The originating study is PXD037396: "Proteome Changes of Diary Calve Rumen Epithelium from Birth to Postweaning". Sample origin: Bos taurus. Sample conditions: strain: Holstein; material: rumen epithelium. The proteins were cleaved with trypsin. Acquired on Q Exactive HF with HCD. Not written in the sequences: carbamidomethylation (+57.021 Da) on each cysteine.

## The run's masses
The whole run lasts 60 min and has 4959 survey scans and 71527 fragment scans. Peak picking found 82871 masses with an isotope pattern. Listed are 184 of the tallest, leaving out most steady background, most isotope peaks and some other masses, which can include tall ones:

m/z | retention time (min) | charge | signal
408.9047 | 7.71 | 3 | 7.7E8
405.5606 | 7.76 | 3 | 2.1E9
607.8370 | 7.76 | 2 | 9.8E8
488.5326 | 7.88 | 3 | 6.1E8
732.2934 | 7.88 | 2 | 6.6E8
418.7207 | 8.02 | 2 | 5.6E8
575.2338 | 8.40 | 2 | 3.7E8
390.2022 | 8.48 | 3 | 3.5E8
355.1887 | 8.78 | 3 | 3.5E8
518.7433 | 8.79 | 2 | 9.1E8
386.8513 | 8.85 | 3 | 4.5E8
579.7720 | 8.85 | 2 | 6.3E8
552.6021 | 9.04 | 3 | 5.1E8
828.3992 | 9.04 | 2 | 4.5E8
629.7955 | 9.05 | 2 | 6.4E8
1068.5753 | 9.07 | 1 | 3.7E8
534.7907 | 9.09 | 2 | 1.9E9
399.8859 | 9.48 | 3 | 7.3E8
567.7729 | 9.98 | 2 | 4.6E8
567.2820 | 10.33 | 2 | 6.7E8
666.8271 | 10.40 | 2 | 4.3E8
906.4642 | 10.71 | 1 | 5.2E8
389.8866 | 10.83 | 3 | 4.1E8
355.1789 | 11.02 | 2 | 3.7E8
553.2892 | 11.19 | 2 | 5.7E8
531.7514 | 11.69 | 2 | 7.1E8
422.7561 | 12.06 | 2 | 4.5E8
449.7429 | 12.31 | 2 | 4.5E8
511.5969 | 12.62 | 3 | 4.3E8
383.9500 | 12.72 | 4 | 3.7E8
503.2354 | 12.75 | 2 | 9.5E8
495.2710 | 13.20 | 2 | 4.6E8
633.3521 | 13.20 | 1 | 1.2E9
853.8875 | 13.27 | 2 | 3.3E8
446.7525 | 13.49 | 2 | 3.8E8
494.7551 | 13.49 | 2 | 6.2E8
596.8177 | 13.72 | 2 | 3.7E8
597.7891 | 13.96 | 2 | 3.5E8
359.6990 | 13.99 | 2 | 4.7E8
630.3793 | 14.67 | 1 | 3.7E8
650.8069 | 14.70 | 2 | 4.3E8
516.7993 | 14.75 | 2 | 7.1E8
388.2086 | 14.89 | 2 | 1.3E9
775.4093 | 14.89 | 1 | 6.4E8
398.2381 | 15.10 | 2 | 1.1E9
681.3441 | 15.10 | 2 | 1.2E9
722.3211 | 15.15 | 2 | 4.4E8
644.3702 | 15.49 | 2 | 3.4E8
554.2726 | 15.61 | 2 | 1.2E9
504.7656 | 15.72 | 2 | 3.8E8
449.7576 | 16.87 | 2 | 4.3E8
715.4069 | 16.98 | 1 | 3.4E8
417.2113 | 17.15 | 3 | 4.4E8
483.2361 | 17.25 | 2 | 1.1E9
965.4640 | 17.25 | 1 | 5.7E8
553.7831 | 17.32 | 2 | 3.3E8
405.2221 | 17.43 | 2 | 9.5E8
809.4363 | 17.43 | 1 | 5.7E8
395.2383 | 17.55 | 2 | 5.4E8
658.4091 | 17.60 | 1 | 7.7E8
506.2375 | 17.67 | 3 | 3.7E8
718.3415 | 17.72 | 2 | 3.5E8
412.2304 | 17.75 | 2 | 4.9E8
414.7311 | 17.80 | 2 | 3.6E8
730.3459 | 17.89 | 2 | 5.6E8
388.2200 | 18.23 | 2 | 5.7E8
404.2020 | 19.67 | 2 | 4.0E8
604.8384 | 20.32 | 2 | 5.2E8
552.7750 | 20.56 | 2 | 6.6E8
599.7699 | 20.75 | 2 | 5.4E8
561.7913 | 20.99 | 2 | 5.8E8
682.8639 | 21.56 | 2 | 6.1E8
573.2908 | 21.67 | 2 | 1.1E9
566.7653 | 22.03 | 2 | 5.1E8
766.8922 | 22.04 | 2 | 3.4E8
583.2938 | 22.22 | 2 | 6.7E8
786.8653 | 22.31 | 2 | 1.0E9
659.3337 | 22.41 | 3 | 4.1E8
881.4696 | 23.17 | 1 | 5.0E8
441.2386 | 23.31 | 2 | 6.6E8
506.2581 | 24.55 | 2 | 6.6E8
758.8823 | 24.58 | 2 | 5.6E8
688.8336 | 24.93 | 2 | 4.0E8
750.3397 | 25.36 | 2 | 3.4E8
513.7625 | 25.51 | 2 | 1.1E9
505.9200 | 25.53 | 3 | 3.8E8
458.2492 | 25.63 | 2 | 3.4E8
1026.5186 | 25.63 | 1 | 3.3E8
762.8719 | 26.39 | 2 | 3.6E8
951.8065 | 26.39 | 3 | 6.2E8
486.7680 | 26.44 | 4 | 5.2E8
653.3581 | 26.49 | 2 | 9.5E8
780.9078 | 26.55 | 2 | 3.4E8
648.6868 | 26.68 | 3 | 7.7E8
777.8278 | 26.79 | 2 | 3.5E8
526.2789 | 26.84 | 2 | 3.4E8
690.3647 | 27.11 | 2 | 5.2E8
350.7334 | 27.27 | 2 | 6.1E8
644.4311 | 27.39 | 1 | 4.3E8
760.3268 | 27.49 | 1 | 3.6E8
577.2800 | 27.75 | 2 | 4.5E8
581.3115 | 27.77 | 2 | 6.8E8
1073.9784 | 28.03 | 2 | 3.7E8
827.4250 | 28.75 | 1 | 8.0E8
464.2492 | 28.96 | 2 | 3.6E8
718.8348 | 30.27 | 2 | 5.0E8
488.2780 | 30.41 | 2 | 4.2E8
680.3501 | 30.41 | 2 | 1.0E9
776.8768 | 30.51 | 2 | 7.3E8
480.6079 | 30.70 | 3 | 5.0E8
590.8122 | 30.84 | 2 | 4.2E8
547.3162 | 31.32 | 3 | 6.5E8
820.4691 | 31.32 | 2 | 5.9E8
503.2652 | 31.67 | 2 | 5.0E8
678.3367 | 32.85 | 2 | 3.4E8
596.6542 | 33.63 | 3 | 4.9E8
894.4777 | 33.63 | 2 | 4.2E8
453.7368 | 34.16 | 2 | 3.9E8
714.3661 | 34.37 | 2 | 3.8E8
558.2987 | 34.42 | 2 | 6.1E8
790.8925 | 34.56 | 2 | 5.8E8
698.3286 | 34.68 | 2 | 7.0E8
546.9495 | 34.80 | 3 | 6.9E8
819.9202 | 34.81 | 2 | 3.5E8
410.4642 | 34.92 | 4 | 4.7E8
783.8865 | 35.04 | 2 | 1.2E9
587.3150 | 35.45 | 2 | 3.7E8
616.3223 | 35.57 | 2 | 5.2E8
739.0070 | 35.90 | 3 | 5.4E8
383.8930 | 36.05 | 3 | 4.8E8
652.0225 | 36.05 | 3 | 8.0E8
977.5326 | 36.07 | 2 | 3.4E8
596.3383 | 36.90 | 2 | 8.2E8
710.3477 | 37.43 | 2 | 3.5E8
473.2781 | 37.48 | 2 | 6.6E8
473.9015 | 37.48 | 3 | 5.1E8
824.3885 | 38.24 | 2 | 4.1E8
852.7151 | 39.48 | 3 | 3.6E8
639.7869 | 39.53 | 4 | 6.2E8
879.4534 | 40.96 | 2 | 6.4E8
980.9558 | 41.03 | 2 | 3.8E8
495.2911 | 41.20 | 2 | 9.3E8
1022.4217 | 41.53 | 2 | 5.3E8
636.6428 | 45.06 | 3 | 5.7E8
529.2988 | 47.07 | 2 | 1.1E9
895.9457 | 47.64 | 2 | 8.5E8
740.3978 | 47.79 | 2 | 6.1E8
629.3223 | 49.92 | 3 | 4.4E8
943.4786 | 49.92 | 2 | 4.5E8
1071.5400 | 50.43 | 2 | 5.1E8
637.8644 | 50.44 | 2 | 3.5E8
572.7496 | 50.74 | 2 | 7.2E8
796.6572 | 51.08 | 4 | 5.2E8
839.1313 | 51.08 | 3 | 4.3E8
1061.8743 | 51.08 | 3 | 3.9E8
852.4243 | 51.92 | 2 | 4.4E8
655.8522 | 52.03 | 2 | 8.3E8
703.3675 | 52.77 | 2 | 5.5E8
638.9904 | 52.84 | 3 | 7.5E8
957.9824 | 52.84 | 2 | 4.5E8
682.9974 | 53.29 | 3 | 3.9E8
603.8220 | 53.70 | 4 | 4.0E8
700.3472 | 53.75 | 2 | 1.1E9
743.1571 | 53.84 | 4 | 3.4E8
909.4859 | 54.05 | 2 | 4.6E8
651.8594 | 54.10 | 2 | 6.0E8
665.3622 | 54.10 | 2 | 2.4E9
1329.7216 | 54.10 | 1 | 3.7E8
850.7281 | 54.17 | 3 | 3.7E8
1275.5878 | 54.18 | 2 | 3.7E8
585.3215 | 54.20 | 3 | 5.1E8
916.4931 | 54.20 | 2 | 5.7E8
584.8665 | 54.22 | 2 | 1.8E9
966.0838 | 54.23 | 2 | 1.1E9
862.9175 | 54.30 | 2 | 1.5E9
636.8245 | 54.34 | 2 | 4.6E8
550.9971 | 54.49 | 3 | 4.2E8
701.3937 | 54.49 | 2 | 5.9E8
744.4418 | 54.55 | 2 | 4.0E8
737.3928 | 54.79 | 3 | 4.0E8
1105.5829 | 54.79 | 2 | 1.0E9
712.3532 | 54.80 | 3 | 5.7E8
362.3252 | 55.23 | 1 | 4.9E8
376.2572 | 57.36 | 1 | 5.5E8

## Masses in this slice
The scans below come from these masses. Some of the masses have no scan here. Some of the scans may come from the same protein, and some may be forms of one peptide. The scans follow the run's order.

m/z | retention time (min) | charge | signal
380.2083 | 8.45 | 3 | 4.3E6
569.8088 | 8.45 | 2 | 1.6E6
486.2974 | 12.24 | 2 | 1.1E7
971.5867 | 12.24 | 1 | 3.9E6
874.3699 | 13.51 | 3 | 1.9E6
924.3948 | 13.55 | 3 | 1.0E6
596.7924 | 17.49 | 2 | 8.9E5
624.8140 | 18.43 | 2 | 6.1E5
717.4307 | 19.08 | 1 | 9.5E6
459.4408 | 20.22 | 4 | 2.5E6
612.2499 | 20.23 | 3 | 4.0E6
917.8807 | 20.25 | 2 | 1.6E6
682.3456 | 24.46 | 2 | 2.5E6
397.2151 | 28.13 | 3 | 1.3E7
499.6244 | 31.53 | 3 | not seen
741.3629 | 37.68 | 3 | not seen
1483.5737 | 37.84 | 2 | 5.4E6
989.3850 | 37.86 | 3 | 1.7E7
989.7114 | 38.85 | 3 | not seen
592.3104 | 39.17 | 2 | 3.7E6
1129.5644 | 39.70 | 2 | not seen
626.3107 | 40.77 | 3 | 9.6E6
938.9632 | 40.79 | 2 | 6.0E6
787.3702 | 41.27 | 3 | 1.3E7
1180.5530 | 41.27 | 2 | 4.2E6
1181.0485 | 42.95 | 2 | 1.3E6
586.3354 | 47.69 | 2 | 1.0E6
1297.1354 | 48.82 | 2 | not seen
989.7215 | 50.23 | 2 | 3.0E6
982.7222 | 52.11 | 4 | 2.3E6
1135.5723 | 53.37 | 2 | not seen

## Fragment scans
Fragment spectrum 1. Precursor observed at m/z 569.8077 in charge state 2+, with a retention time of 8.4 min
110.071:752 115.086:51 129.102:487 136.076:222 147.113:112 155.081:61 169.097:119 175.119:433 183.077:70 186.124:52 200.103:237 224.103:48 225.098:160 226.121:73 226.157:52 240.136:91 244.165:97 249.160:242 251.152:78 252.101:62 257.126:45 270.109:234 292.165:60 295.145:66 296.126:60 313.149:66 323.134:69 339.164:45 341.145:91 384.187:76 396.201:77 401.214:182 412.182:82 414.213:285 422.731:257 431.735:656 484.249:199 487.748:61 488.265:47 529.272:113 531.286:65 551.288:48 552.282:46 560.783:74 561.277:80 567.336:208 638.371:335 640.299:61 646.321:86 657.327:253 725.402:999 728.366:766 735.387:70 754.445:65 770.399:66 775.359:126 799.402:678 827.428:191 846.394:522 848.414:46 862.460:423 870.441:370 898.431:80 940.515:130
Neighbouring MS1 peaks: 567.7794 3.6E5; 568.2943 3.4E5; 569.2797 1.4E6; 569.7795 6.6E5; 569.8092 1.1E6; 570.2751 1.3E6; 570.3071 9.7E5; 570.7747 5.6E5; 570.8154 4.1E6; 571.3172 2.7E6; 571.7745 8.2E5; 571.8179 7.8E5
Best match: YIHSAGVVHR
Confidence: almost certain, 99%
Marked peaks: y7 = 725.402, b7 = 728.366, imm H = 110.071, y8++ = 431.735, y1 = 175.119, y8 = 862.460, y6 = 638.371, b3 = 414.213, y8-H2O++ = 422.731, a2 = 249.160, imm Y = 136.076, y5 = 567.336, internal HS = 225.098, b3-H2O = 396.201

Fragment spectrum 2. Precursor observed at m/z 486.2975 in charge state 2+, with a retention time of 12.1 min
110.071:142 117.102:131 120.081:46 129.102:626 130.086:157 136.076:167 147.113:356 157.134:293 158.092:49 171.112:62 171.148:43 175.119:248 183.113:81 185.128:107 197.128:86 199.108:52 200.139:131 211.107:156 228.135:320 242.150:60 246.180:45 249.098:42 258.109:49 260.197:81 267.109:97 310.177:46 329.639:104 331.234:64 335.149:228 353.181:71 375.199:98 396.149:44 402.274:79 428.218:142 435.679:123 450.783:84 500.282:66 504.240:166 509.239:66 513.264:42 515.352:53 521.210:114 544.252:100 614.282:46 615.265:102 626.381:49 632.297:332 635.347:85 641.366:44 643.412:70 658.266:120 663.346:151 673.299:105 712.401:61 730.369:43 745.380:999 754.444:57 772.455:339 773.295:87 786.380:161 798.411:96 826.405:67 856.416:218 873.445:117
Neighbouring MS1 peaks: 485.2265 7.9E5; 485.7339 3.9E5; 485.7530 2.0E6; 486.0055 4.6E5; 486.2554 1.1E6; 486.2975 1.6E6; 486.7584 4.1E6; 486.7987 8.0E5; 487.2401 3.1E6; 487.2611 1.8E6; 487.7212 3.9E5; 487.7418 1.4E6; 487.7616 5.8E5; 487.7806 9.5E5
Best match: AKEQLAALK
Confidence: almost certain, 99%
Marked peaks: y1-H2O = 129.102, y1 = 147.113, y7 = 772.455, y1-NH3 = 130.086, b2 = 200.139, y8++ = 450.783, b2-NH3 = 183.113, y2 = 260.197, y4 = 402.274, y6 = 643.412, y3 = 331.234, b7 = 712.401, y7-H2O = 754.444, y5 = 515.352, y6-NH3 = 626.381, b6 = 641.366

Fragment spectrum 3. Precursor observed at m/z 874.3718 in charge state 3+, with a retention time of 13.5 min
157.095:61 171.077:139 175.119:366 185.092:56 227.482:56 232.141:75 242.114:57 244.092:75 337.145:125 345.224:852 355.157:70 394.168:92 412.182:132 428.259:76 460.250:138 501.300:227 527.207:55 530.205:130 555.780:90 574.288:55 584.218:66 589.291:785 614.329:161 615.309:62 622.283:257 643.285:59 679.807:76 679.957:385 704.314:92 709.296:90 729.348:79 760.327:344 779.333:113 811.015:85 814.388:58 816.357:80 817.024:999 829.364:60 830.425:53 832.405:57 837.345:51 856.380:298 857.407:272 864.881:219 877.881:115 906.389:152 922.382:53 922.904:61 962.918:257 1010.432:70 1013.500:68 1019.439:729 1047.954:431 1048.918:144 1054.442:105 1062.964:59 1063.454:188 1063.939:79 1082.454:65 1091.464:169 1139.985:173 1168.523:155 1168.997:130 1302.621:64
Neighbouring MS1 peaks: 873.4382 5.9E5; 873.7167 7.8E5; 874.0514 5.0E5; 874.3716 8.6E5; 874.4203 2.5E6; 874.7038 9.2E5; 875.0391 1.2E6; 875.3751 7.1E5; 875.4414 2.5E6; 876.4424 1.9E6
Best match: GDP[Oxidation]GPSGP[Oxidation]P[Oxidation]GPP[Oxidation]GEDGERGDDGEVGPR
Confidence: more likely than not, 70%
Marked peaks: y25+++ = 817.024, y20++ = 1019.439, y21++ = 1047.954, y1 = 175.119, y12++ = 622.283, y19++ = 962.918, y23++ = 1139.985, y22++ = 1091.464, y6 = 614.329, y24++ = 1168.523, y18++ = 906.389, internal P[Oxidation]GPSG = 412.182, y17++ = 877.881, y24+++ = 779.333, y7 = 729.348, y4 = 428.259, y13++ = 679.807, y20-H2O++ = 1010.432, y22-H2O++ = 1082.454, y16++ = 829.364, internal GPS = 242.114, b6 = 527.207

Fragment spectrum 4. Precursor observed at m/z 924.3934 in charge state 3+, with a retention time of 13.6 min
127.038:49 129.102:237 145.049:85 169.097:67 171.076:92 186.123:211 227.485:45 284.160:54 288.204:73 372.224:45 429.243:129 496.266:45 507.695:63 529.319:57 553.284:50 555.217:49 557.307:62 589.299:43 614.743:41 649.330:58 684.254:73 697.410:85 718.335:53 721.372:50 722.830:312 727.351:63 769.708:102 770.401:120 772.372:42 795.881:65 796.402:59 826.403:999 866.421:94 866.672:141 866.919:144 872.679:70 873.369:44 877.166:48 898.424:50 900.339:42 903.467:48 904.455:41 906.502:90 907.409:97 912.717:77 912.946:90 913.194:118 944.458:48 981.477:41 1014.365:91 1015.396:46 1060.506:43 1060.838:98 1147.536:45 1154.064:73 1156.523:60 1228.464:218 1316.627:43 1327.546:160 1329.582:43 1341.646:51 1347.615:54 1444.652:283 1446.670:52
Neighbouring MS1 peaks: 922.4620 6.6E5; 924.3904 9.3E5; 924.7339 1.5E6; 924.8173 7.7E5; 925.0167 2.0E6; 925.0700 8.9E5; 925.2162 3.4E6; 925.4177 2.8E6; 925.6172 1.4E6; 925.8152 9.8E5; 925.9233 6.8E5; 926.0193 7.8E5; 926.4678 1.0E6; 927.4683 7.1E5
Best match: GSSDHAESENVDVPAEDEGKEGAGEQK
Confidence: highly likely, 90%
Marked peaks: y14++ = 722.830, y14 = 1444.652, y1-H2O = 129.102, b12 = 1228.464, b13 = 1327.546, b10 = 1014.365, b7 = 684.254, b10++ = 507.695, y13 = 1347.615, y7 = 718.335, b6 = 555.217, y9 = 903.467, y11 = 1147.536, y6 = 589.299, y13-H2O = 1329.582, y15++ = 772.372, b9 = 900.339, b12++ = 614.743

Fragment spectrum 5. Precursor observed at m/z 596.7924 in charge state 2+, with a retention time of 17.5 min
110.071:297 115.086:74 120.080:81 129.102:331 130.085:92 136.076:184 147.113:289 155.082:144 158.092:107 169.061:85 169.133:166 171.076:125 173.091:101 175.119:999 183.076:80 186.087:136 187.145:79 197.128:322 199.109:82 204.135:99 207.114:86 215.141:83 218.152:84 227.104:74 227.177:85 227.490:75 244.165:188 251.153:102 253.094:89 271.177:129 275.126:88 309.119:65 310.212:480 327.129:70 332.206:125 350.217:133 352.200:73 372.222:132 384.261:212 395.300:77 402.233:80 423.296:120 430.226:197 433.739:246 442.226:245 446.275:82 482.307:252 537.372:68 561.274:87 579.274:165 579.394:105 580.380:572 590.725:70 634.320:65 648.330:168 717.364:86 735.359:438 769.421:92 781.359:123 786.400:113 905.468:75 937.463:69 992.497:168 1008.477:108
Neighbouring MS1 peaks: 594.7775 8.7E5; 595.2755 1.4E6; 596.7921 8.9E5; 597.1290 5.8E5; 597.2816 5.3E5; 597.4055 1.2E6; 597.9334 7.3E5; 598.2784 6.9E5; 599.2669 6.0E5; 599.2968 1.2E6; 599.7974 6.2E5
Best match: EASGLSSDSLAR
Confidence: almost certain, 99%
Marked peaks: y1 = 175.119, y7 = 735.359, y10 = 992.497, y6 = 648.330, y1-NH3 = 158.092, a2 = 173.091, y4 = 446.275, b2-H2O = 183.076, y9 = 905.468, b4-H2O = 327.129

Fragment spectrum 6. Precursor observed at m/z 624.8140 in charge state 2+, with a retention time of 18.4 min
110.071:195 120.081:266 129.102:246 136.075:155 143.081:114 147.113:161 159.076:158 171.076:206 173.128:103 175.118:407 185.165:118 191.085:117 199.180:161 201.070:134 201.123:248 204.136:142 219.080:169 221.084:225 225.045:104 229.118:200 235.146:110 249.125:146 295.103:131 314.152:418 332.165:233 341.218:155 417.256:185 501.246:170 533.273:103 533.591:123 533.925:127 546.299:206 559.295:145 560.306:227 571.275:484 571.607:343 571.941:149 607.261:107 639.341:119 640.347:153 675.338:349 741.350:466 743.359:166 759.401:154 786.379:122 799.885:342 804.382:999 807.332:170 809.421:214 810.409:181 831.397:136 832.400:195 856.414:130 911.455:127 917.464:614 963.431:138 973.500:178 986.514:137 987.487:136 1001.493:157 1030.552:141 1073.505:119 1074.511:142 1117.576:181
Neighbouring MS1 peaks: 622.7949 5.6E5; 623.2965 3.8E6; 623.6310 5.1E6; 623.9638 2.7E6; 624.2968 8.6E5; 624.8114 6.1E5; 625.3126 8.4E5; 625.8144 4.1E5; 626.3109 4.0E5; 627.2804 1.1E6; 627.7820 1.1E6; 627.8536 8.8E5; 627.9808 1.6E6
Best match: MSLIEEEGGKR
Confidence: almost certain, 99%
Marked peaks: y7 = 804.382, y8 = 917.464, b3-H2O = 314.152, y1 = 175.118, y6 = 675.338, b3 = 332.165, y5 = 546.299, y4 = 417.256, y10 = 1117.576, b2 = 219.080, y10++ = 559.295, b10 = 1074.511, y9 = 1030.552, b2-H2O = 201.070, y7-H2O = 786.379, a2 = 191.085

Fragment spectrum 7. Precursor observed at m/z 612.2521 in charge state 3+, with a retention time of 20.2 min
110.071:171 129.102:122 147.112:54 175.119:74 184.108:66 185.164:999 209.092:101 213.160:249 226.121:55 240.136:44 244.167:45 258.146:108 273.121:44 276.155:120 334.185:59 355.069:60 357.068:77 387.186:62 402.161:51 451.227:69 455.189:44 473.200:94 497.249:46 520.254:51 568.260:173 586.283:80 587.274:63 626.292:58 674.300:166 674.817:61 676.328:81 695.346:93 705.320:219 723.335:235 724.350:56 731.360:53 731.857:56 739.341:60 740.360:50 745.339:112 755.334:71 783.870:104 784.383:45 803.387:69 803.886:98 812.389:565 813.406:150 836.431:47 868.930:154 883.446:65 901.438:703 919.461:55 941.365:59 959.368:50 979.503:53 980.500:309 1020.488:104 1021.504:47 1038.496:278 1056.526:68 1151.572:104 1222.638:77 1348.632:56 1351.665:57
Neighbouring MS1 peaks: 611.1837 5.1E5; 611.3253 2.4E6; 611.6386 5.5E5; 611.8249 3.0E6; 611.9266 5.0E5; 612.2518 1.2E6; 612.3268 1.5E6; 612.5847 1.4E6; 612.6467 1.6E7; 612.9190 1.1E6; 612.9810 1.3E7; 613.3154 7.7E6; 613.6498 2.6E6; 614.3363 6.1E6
Best match: ECAGHFEQMASGSMHR
Confidence: highly likely, 90%
Marked peaks: imm H = 110.071, y6 = 674.300, y7 = 745.339, y1 = 175.119, y5 = 587.274, b8-H2O = 941.365, b8 = 959.368
Likely also present: VLGSQEALHPVHYEEK, 3+, precursor 612.65. Ions: y1 = 147.112, b2 = 213.160, y2 = 276.155, y4 = 568.260, y5 = 705.320, y7 = 901.438, y8 = 1038.496, y11 = 1351.665

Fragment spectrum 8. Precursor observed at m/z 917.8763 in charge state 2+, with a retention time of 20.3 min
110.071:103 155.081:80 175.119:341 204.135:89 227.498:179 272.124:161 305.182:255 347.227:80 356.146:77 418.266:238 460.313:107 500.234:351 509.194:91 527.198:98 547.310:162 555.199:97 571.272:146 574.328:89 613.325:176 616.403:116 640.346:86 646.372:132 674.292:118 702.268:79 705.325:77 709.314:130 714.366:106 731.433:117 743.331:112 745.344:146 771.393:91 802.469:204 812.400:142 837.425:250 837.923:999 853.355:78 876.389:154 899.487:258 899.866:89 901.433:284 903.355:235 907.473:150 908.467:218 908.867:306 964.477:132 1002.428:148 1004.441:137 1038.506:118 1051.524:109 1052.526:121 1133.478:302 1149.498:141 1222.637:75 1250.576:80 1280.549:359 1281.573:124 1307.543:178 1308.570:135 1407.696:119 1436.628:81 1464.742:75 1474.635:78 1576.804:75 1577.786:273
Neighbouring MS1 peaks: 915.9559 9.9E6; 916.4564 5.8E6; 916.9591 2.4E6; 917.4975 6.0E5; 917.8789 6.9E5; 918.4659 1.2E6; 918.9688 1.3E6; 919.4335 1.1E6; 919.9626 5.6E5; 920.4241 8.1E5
Best match: ECAGHFEQMASGSMHR
Confidence: almost certain, 99%
Marked peaks: y11 = 1280.549, y1 = 175.119, precursor-H2O++ = 908.867, y10 = 1133.478, y8 = 876.389, y7 = 745.344, y9 = 1004.441, y12++ = 709.314, imm H = 110.071, b5 = 555.199, b6 = 702.268, y15++ = 853.355, y13 = 1474.635

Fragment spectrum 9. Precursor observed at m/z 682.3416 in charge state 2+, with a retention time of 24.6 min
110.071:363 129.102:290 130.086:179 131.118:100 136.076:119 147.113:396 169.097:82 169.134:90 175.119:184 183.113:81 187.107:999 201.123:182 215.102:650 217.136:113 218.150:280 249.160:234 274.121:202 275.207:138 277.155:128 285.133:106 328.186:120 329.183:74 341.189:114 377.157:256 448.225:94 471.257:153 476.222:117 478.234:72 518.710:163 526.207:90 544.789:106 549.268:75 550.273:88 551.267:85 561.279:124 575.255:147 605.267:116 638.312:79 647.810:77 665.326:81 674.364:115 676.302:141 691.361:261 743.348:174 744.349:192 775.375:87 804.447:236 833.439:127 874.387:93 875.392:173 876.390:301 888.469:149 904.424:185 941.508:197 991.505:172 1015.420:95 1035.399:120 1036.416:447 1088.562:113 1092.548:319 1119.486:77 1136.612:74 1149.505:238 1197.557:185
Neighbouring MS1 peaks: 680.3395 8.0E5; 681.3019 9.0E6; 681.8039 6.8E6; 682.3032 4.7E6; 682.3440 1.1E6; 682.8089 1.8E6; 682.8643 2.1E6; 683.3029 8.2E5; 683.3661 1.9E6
Best match: [Gln->pyro-Glu]-QQHVEAVELEAK
Confidence: almost certain, 99%
Marked peaks: y1 = 147.113, imm H = 110.071, y1-H2O = 129.102, y2 = 218.150, b3 = 377.157, b8 = 904.424, y2-NH3 = 201.123, y1-NH3 = 130.086, y8 = 888.469, b6 = 676.302, b4 = 476.222, b5 = 605.267, b7 = 775.375, y3-H2O = 329.183
Likely also present: DVLCMGHAEMAK, 2+, precursor 681.30. Ions: b2 = 215.102, b3 = 328.186, y4 = 478.234, y5 = 549.268, y7 = 743.348, y8 = 874.387

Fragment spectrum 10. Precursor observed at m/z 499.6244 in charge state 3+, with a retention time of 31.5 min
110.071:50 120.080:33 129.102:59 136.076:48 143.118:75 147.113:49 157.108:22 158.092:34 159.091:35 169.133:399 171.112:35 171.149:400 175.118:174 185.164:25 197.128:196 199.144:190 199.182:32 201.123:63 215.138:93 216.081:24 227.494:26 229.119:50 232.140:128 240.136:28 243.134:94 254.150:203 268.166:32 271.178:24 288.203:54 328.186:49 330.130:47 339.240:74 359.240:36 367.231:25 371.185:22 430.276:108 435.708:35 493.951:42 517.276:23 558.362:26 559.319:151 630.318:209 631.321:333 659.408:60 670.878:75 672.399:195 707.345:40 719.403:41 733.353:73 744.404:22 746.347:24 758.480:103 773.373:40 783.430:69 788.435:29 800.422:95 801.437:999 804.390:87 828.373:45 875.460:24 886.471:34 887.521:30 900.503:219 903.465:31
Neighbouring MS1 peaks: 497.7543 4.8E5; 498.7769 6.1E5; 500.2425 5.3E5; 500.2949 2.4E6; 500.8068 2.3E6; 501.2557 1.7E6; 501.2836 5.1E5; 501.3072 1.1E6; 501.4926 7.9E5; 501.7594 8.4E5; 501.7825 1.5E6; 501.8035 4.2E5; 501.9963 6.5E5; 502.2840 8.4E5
Best match: none found
Seems to contain ions of: VVELEAAIR, 2+, precursor 500.29. Ions: y1 = 175.118, b2 = 199.144, y2 = 288.203, b3 = 328.186, y3 = 359.240, y4 = 430.276, y5 = 559.319, y6 = 672.399

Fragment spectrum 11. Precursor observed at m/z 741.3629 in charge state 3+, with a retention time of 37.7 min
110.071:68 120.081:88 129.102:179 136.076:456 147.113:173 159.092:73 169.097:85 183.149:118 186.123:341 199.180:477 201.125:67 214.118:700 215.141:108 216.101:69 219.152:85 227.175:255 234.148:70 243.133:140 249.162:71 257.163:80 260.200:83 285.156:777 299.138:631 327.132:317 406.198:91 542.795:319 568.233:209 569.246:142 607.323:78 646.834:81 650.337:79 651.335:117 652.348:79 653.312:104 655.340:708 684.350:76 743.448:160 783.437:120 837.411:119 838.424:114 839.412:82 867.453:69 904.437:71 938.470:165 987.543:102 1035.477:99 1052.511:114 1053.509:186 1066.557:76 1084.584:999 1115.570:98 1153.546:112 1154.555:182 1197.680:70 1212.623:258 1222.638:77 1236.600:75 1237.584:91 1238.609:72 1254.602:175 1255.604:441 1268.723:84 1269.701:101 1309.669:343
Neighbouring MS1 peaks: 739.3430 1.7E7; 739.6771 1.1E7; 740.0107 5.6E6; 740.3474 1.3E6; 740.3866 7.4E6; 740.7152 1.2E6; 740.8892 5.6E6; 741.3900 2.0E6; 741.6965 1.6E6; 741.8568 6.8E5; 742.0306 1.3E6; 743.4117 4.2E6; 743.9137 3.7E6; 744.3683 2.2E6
Best match: YYLELCAPPGNSDPEQLKK
Confidence: highly likely, 90%
Marked peaks: y12++ = 655.340, a2 = 299.138, imm Y = 136.076, y12 = 1309.669, b2 = 327.132, y11 = 1212.623, internal PPGNSD = 568.233, y1-H2O = 129.102, y1 = 147.113, y10 = 1115.570, internal YLE = 406.198, y12-NH3++ = 646.834

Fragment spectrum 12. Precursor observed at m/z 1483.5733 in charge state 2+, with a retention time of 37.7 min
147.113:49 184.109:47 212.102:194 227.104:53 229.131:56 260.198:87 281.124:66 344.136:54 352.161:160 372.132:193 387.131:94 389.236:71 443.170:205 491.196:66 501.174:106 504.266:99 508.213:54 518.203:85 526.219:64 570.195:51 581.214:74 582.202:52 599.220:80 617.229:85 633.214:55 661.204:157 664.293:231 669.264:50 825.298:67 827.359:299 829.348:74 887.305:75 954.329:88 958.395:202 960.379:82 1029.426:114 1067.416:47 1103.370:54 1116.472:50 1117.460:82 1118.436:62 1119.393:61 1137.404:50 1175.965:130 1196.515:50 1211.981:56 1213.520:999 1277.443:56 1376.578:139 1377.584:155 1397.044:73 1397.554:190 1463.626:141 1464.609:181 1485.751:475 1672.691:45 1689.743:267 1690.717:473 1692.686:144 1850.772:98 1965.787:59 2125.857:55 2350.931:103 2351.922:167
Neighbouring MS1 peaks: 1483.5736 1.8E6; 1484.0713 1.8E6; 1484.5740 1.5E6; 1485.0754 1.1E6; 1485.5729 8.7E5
Best match: SSPNCAPECNCPESYPSAMYCDELK
Confidence: almost certain, 99%
Marked peaks: y10 = 1213.520, y6 = 827.359, y14 = 1689.743, y5 = 664.293, internal PNCA = 443.170, y7 = 958.395, internal PNC = 372.132, internal PECNC = 661.204, y11 13C = 1377.584, y12 = 1463.626, y11 = 1376.578, y8 = 1029.426, internal PECN = 501.174, y4 = 504.266, internal PEC = 387.131, y2 = 260.198, b6 = 617.229, b6-H2O = 599.220, y3 = 389.236, y18-NH3++ = 1118.436, b11 = 1277.443, y9 = 1116.472, internal PNCAPE = 669.264, y10-NH3 = 1196.515, y1 = 147.113, y14-NH3 = 1672.691

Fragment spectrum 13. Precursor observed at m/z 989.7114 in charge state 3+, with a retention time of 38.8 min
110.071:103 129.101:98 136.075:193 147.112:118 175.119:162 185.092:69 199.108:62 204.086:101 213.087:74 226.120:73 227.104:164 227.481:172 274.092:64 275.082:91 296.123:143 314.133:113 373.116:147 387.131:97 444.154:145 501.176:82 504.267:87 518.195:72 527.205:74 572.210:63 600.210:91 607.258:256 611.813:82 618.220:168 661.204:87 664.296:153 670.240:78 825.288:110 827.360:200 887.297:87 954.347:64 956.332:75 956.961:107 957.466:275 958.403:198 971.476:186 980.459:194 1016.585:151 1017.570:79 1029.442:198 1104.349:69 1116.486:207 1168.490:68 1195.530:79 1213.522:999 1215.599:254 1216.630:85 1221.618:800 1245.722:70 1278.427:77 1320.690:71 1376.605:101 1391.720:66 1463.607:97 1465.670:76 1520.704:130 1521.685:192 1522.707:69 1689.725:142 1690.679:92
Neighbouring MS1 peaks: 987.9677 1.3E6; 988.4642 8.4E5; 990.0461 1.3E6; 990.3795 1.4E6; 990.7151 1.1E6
Against scan 12, this peptide measures about 0.98 Da heavier. The peaks in common include that scan's y6, y7, y8, y9, y10, y11, y12 and y14. Moved by the same mass: that scan's b6 to 618.220, b11 to 1278.427.
Best match: SSPN[Deamidated]CAPECNCPESYPSAMYCDELK
Confidence: highly likely, 90%
Marked peaks: y10 = 1213.522, y10++ = 607.258, y9 = 1116.486, y6 = 827.360, y7 = 958.403, y8 = 1029.442, imm Y = 136.075, b6 = 618.220, y5 = 664.296, internal PN[Deamidated]C = 373.116, internal PN[Deamidated]CA = 444.154, internal PES-H2O = 296.123, y14 = 1689.725, y1 = 147.112, internal PES = 314.133, y11 = 1376.605, y1-H2O = 129.101, y12 = 1463.607, b6-H2O = 600.210, y4 = 504.267, internal PECNC = 661.204, internal PECN = 501.176, y10-H2O = 1195.530, b11 = 1278.427, internal CDEL = 518.195

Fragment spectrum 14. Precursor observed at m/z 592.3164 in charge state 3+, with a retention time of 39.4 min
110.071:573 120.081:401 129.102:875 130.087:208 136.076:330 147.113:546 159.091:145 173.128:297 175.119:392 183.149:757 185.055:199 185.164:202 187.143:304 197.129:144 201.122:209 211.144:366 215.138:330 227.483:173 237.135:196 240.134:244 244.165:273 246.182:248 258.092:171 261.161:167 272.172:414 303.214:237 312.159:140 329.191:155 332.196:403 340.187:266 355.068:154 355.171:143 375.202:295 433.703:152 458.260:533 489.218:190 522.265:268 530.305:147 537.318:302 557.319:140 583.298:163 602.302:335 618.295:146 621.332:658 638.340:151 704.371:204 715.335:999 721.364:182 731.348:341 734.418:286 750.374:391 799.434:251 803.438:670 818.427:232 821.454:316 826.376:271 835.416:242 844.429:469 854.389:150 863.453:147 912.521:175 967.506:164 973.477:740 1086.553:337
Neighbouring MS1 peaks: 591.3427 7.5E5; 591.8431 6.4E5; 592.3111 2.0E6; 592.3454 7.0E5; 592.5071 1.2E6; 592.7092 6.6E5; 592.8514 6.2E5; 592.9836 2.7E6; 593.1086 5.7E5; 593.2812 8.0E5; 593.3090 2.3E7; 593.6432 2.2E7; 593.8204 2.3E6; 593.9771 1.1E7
Best match: EKEITDLKNELDSLK
Confidence: highly likely, 90%
Marked peaks: y1-H2O = 129.102, y1 = 147.113, b2-H2O = 240.134, y7 = 818.427, y1-NH3 = 130.087, y6 = 704.371, b5-H2O = 583.298, y11++ = 638.340, y9++ = 530.305, y5-H2O = 557.319
Likely also present: PLELELCPGR, 2+, precursor 592.31. Ions: y1 = 175.119, b2 = 211.144, y3 = 329.191, b3 = 340.187, y5 = 602.302, y6 = 731.348, y7 = 844.429, y8 = 973.477, y9 = 1086.553

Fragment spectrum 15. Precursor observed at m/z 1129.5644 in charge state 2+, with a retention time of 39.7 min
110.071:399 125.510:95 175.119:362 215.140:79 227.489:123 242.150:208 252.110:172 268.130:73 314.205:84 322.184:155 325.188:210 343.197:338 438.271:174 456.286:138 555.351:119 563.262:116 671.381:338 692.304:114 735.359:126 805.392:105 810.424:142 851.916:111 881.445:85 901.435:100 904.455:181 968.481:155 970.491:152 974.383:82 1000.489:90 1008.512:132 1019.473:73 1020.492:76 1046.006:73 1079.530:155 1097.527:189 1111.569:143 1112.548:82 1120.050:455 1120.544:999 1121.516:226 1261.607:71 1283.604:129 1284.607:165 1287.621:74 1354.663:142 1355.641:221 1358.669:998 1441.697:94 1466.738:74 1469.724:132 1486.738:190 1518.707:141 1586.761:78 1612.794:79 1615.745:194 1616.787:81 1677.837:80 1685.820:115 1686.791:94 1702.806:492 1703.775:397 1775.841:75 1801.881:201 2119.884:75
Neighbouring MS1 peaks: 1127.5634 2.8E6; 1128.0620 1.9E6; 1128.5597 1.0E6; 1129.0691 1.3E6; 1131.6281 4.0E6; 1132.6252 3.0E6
Best match: LQTLVSEQPNKDVLEQMER as its M+1 isotope
Confidence: highly likely, 90%
Marked peaks: precursor-NH3++ = 1120.544, y11 = 1358.669, y14 = 1702.806, y1 = 175.119, b3 = 343.197, b3-H2O = 325.188, b2 = 242.150, y15 = 1801.881, y13 = 1615.745, y12 = 1486.738, y7 = 904.455, b4-H2O = 438.271, b17-H2O++ = 968.481, b4 = 456.286, y17++ = 1008.512, y12-NH3 = 1469.724, y12-NH3++ = 735.359, b5 = 555.351, y4 = 563.262, y5 = 692.304, y14++ = 851.916, y6 = 805.392, y15++ = 901.435, internal TLV = 314.205, b15-NH3 = 1677.837, internal TL = 215.140, y8 = 1019.473, y10 = 1261.607

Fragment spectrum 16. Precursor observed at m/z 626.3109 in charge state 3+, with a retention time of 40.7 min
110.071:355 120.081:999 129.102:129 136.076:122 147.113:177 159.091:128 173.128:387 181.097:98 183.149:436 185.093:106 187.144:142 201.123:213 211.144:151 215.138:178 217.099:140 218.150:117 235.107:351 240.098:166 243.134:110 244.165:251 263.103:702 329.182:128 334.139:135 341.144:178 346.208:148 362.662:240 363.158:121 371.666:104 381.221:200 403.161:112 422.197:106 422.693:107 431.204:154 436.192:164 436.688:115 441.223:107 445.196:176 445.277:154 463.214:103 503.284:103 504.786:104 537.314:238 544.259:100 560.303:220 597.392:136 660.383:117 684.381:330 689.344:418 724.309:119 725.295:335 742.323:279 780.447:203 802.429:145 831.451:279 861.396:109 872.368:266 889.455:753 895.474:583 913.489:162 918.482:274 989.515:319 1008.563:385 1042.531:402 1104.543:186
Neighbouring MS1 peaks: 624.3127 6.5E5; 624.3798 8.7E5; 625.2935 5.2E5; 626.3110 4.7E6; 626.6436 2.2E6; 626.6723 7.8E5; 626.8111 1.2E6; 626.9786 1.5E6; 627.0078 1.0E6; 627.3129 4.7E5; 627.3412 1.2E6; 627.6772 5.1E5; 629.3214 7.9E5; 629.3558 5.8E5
Best match: QTNHFNFVSLEDVQAK
Confidence: almost certain, 99%
Marked peaks: imm F = 120.081, y8 = 889.455, y6 = 689.344, imm H = 110.071, b6-NH3 = 725.295, b6 = 742.323, b7-NH3 = 872.368, b6-H2O++ = 362.662, y5 = 560.303, y2-NH3 = 201.123, y1 = 147.113, b7++ = 445.196, b7-H2O++ = 436.192, y4 = 445.277, y3 = 346.208, y7 = 802.429, y1-H2O = 129.102, y3-NH3 = 329.182, b6-NH3++ = 363.158, b6-H2O = 724.309, y2 = 218.150, b7-NH3++ = 436.688, b6++ = 371.666

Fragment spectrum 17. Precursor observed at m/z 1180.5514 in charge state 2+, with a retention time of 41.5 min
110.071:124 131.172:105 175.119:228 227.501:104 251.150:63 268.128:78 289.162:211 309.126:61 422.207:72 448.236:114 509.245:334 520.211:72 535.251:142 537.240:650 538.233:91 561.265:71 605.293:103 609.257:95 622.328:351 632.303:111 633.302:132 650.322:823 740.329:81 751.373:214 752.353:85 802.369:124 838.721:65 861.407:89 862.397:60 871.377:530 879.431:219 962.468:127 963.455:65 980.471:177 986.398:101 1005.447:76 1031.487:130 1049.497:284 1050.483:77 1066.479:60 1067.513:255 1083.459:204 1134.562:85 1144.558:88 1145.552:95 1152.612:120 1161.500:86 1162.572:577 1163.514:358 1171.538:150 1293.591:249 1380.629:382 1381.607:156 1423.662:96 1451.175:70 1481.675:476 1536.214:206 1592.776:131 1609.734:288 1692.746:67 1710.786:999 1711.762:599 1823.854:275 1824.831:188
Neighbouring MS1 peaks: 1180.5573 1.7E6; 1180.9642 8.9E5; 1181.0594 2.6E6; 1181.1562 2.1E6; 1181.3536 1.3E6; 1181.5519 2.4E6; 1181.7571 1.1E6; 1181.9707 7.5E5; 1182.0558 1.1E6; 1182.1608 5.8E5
Best match: LDGNHITQTSLPPDMYECLR
Confidence: almost certain, 98%
Marked peaks: y14 = 1710.786, b6 = 650.322, b5 = 537.240, b11-H2O = 1162.572, y6 = 871.377, y12 = 1481.675, y11 = 1380.629, a6 = 622.328, a5 = 509.245, y13 = 1609.734, b10-H2O = 1049.497, y15 = 1823.854, b10 = 1067.513, y10 = 1293.591, y1 = 175.119, b8 = 879.431, b7 = 751.373, y8 = 1083.459, b9 = 980.471, precursor-H2O++ = 1171.538, b6-NH3 = 633.302, b9-H2O = 962.468, imm H = 110.071, b15-NH3++ = 802.369, y3 = 448.236, b6-H2O = 632.303, y7 = 986.398, b8-H2O = 861.407, y5 = 740.329, b3-H2O = 268.128, b10-NH3 = 1050.483, b5-NH3 = 520.211, y14-H2O = 1692.746, b9-NH3 = 963.455, internal HI = 251.150, b8-NH3 = 862.397, y18++ = 1066.479

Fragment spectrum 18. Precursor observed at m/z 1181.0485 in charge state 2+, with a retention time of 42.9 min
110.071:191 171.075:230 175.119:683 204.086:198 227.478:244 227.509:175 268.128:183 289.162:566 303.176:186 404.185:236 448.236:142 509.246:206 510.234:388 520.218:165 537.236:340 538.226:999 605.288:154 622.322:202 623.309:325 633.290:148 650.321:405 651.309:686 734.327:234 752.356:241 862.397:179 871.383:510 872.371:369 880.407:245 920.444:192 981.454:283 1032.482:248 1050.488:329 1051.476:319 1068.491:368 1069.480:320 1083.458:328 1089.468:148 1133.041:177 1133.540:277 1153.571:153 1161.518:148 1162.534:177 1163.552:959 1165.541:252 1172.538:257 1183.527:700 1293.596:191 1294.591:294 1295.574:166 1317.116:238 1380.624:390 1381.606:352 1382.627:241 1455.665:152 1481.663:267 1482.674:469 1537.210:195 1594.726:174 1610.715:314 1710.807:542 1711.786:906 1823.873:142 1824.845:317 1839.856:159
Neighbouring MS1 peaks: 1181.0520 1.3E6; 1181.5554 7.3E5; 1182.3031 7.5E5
Relative to scan 17, this peptide measures about 0.99 Da heavier. Shared peaks include scan 17's b6, y1, y3, y6, y8, y10, y11 and y12. Shifted by that mass: that scan's b8 to 880.407, b9 to 981.454, b10 to 1068.491, y13 to 1610.715, y14 to 1711.786.
Best match: LDGNHITQ[Deamidated]TSLPPDMYECLR
Confidence: more likely than not, 70%
Competing matches: LDGN[Deamidated]HITQTSLPPDMYECLR [less likely, 25%]
Marked peaks, assuming the first: b11-H2O = 1163.552, y14 = 1711.786, y1 = 175.119, y6 = 871.383, y12 13C = 1482.674, b6 = 650.321, y11 = 1380.624, b10 = 1068.491, b5 = 537.236, b10-H2O = 1050.488, y8 = 1083.458, b10-NH3 = 1051.476, y15 = 1824.845, y13 = 1610.715, y10 13C = 1294.591, b9 = 981.454, y12 = 1481.663, precursor-NH3++ = 1172.538, b8 = 880.407, a5 = 509.246, imm H = 110.071, y10 = 1293.596, b3-H2O = 268.128, b8-H2O = 862.397, b5-NH3 = 520.218, b6-NH3 = 633.290, y3 = 448.236

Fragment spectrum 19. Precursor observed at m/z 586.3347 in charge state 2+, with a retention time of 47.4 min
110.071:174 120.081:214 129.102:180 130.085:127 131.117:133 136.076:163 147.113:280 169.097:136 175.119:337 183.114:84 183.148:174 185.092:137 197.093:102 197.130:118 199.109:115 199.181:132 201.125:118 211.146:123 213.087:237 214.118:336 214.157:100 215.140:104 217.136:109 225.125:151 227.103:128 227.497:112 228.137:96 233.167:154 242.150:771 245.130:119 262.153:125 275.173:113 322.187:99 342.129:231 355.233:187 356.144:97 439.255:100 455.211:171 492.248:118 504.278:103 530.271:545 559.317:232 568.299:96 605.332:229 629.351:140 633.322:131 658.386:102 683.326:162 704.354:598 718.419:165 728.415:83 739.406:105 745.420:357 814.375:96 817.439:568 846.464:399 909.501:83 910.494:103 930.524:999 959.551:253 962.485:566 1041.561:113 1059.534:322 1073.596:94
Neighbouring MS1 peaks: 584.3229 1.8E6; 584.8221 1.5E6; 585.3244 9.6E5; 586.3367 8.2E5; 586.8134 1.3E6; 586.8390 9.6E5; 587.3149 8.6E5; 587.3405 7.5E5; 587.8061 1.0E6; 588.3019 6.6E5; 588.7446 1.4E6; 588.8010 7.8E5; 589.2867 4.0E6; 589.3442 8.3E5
Best match: LQLIAELESR
Confidence: almost certain, 99%
Marked peaks: y8 = 930.524, b2 = 242.150, y6 = 704.354, y7 = 817.439, y1 = 175.119, b3 = 355.233, b2-NH3 = 225.125, y5 = 633.322, y2 = 262.153, y9-NH3 = 1041.561, y4 = 504.278, a2 = 214.157
Likely also present: VNLTSVLEAAR, 2+, precursor 586.84. Ions: b2 = 214.118, y5 = 559.317, y6 = 658.386, y7 = 745.420, y8 = 846.464, y9 = 959.551, y10 = 1073.596

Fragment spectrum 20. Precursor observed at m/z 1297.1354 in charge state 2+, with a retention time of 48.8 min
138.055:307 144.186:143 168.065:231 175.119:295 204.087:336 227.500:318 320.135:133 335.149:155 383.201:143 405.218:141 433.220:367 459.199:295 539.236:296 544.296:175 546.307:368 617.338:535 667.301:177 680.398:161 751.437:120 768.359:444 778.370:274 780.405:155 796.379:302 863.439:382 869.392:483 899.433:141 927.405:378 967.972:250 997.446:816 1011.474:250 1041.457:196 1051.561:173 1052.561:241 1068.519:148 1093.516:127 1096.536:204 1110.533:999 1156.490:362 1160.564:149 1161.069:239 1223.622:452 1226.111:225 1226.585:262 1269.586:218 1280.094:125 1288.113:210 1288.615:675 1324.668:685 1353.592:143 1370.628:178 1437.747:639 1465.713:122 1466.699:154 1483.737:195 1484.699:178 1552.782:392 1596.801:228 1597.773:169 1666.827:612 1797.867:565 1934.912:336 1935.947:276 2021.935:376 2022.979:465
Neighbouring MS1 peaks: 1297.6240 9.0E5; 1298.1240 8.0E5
Best match: AAMGAGISHMNDLTIIQTTQGFCR
Confidence: highly likely, 90%
Marked peaks: y9 = 1110.533, y8 = 997.446, y11 = 1324.668, precursor-NH3++ = 1288.615, y12 = 1437.747, y14 = 1666.827, y15 = 1797.867, y7 = 869.392, y10 = 1223.622, y6 = 768.359, y13 = 1552.782, b10 = 927.405, y17 = 2021.935, b12 = 1156.490, y16 = 1934.912, b9 = 796.379, y4 = 539.236, b6 = 459.199, y1 = 175.119, b9-H2O = 778.370, y16++ = 967.972, y17++ = 1011.474, y21++ 13C = 1161.069, b16 = 1596.801, b13 = 1269.586, precursor-H2O++ = 1288.113, y19++ = 1096.536, b11 = 1041.457, b14 = 1370.628, y5 = 667.301, y2 = 335.149, b15-NH3 = 1466.699, y21++ = 1160.564, b14-NH3 = 1353.592, y15++ = 899.433, y9-NH3 = 1093.516, b15-H2O = 1465.713

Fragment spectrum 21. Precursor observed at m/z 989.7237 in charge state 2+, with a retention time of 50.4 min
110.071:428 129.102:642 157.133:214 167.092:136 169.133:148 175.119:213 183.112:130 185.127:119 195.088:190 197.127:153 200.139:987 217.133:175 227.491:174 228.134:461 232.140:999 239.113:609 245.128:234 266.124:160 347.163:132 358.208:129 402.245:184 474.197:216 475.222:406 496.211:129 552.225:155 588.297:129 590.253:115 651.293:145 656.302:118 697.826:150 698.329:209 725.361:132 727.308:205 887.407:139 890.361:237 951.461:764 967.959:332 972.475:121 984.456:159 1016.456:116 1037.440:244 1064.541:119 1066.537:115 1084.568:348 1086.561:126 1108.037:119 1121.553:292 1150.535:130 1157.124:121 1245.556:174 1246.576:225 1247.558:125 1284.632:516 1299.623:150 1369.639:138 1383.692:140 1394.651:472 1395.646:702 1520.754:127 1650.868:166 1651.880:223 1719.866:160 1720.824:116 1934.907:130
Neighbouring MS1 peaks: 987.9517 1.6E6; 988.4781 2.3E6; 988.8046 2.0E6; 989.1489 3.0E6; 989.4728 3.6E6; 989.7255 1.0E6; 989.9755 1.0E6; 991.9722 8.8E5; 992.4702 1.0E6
Best match: unassigned

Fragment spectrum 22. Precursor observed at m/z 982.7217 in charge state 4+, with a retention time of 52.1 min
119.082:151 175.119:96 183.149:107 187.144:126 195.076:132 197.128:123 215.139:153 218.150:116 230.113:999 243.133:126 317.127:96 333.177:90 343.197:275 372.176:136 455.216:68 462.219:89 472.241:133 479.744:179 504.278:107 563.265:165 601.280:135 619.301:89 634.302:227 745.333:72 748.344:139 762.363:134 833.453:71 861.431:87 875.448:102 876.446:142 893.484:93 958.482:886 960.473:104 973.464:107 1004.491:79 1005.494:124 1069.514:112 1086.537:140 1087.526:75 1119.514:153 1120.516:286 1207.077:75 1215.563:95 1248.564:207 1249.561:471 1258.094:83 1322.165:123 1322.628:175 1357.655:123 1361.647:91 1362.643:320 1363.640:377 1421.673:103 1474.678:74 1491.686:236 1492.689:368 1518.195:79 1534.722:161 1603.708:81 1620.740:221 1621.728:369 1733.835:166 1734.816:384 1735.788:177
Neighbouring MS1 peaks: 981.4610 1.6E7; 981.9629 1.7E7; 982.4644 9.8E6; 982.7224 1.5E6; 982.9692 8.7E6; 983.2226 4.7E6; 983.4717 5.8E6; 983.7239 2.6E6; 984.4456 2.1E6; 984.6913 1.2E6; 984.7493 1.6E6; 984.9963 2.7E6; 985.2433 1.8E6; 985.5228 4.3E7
Best match: LTASQALAHPFFEPFRDPEEETEAQQPLEDSLER
Confidence: highly likely, 90%
Marked peaks: y8 = 958.482, y21-NH3++ = 1249.561, y8++ = 479.744, b2 = 215.139, b9-NH3 = 876.446, y9 = 1086.537, y6 = 748.344, a2 = 187.144, b2-H2O = 197.128, y9-NH3 = 1069.514, y4 = 504.278, b25++ = 1421.673, y1 = 175.119, b9 = 893.484, y5 = 619.301, y7 = 861.431, y21++ = 1258.094, y25++ = 1518.195, b21++ = 1207.077, internal PLED = 455.216
Likely also present: TQLEELEDELQATEDAK, 2+, precursor 981.46. Ions: y2 = 218.150, b2 = 230.113, y3 = 333.177, b3 = 343.197, y4 = 462.219, b4 = 472.241, y5 = 563.265, b5 = 601.280, y6 = 634.302, y7 = 762.363, y8 = 875.448, y9 = 1004.491, y10 = 1119.514, y11 = 1248.564, y12 = 1361.647

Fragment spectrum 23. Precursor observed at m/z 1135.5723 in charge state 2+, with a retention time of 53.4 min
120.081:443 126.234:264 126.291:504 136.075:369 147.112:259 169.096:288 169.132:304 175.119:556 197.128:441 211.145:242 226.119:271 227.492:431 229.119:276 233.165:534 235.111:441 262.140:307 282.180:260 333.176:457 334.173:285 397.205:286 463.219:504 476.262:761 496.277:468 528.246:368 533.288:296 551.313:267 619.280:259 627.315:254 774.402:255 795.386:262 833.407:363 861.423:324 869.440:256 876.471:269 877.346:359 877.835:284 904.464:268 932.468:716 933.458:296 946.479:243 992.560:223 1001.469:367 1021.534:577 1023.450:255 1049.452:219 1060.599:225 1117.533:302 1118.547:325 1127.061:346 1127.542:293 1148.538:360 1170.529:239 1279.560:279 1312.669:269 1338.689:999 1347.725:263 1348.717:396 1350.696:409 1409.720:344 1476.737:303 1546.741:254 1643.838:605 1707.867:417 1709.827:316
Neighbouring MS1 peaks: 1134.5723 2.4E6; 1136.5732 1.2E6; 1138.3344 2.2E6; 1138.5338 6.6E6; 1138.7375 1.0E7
Best match: VPLADMPHAPIGLYFDTVADK
Confidence: almost certain, 99%
Marked peaks: y12 = 1338.689, b9 = 932.468, y15 = 1643.838, internal FDTV = 463.219, b5 = 496.277, y3 = 333.176, imm F = 120.081, b2 = 197.128, imm Y = 136.075, internal PLADM = 528.246, precursor-NH3++ = 1127.061, y13 = 1409.720, b8 = 861.423, y2 = 262.140, a2 = 169.132, y5 = 533.288, internal PLAD = 397.205, internal GLY = 334.173, a9 = 904.464, y7 = 795.386, internal PLA = 282.180, y1 = 147.112, b16++ = 869.440, b6 = 627.315

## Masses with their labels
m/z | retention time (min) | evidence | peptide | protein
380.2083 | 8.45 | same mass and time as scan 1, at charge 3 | YIHSAGVVHR | MAPK13
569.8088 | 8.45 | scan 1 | YIHSAGVVHR | MAPK13
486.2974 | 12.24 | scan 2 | AKEQLAALK | ATP5IF1
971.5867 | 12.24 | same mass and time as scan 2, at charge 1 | AKEQLAALK | ATP5IF1
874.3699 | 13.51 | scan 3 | GDP[Oxidation]GPSGP[Oxidation]P[Oxidation]GPP[Oxidation]GEDGERGDDGEVGPR (uncertain) | COL5A1, if the peptide is right
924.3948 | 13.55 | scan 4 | GSSDHAESENVDVPAEDEGKEGAGEQK | ILF3
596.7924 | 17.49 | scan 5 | EASGLSSDSLAR | ESRP2
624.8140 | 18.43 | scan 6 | MSLIEEEGGKR | PYGL
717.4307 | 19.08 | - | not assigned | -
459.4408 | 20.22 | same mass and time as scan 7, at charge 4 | ECAGHFEQMASGSMHR | QSOX1
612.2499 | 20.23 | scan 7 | ECAGHFEQMASGSMHR | QSOX1
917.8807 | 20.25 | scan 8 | ECAGHFEQMASGSMHR | QSOX1
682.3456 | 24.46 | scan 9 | [Gln->pyro-Glu]-QQHVEAVELEAK | KTN1
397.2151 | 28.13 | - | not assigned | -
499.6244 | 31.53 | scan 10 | not assigned | -
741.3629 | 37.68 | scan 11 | YYLELCAPPGNSDPEQLKK | PGM2
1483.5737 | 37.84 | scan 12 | SSPNCAPECNCPESYPSAMYCDELK | LUM
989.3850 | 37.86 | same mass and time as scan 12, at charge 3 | SSPNCAPECNCPESYPSAMYCDELK | LUM
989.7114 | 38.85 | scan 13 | SSPN[Deamidated]CAPECNCPESYPSAMYCDELK | LUM
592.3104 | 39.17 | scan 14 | EKEITDLKNELDSLK | KTN1
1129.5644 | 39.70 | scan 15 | LQTLVSEQPNKDVLEQMER as its M+1 isotope | KTN1
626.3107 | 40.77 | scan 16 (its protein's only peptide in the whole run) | QTNHFNFVSLEDVQAK | Serpin domain-containing protein (A0AAA9SCI0) (rests on one peptide)
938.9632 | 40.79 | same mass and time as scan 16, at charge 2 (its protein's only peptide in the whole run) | QTNHFNFVSLEDVQAK | Serpin domain-containing protein (A0AAA9SCI0) (rests on one peptide)
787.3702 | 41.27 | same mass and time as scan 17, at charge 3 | LDGNHITQTSLPPDMYECLR | LUM
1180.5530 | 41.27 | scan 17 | LDGNHITQTSLPPDMYECLR | LUM
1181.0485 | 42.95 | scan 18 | LDGNHITQ[Deamidated]TSLPPDMYECLR (site uncertain) | LUM
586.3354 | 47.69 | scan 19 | LQLIAELESR | SURF1
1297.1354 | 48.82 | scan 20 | AAMGAGISHMNDLTIIQTTQGFCR | PGM2
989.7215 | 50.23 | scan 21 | not assigned | -
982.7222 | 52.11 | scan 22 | LTASQALAHPFFEPFRDPEEETEAQQPLEDSLER | MAPK13
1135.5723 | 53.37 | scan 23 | VPLADMPHAPIGLYFDTVADK | DUSP14

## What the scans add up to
- Scans 1 and 22: 2 peptides of Mitogen-activated protein kinase 13 (MAPK13, Q3T0N5). These scans cover residues 140-149 and 297-330 of its 366 residues.
- Scans 9, 14 and 15: 3 peptides of Kinectin 1 (KTN1, A0AAA9SFW6). These scans cover residues 717-735, 1005-1019 and 1062-1073 of its 1357 residues.
- Scans 11 and 20: 2 peptides of PGM2 protein (PGM2, A6QQ11). These scans cover residues 79-102 and 583-601 of its 627 residues.
- Scans 12, 13, 17 and 18: 2 peptides of Lumican (LUM, Q05443). These scans cover residues 37-61 and 315-334 of its 342 residues.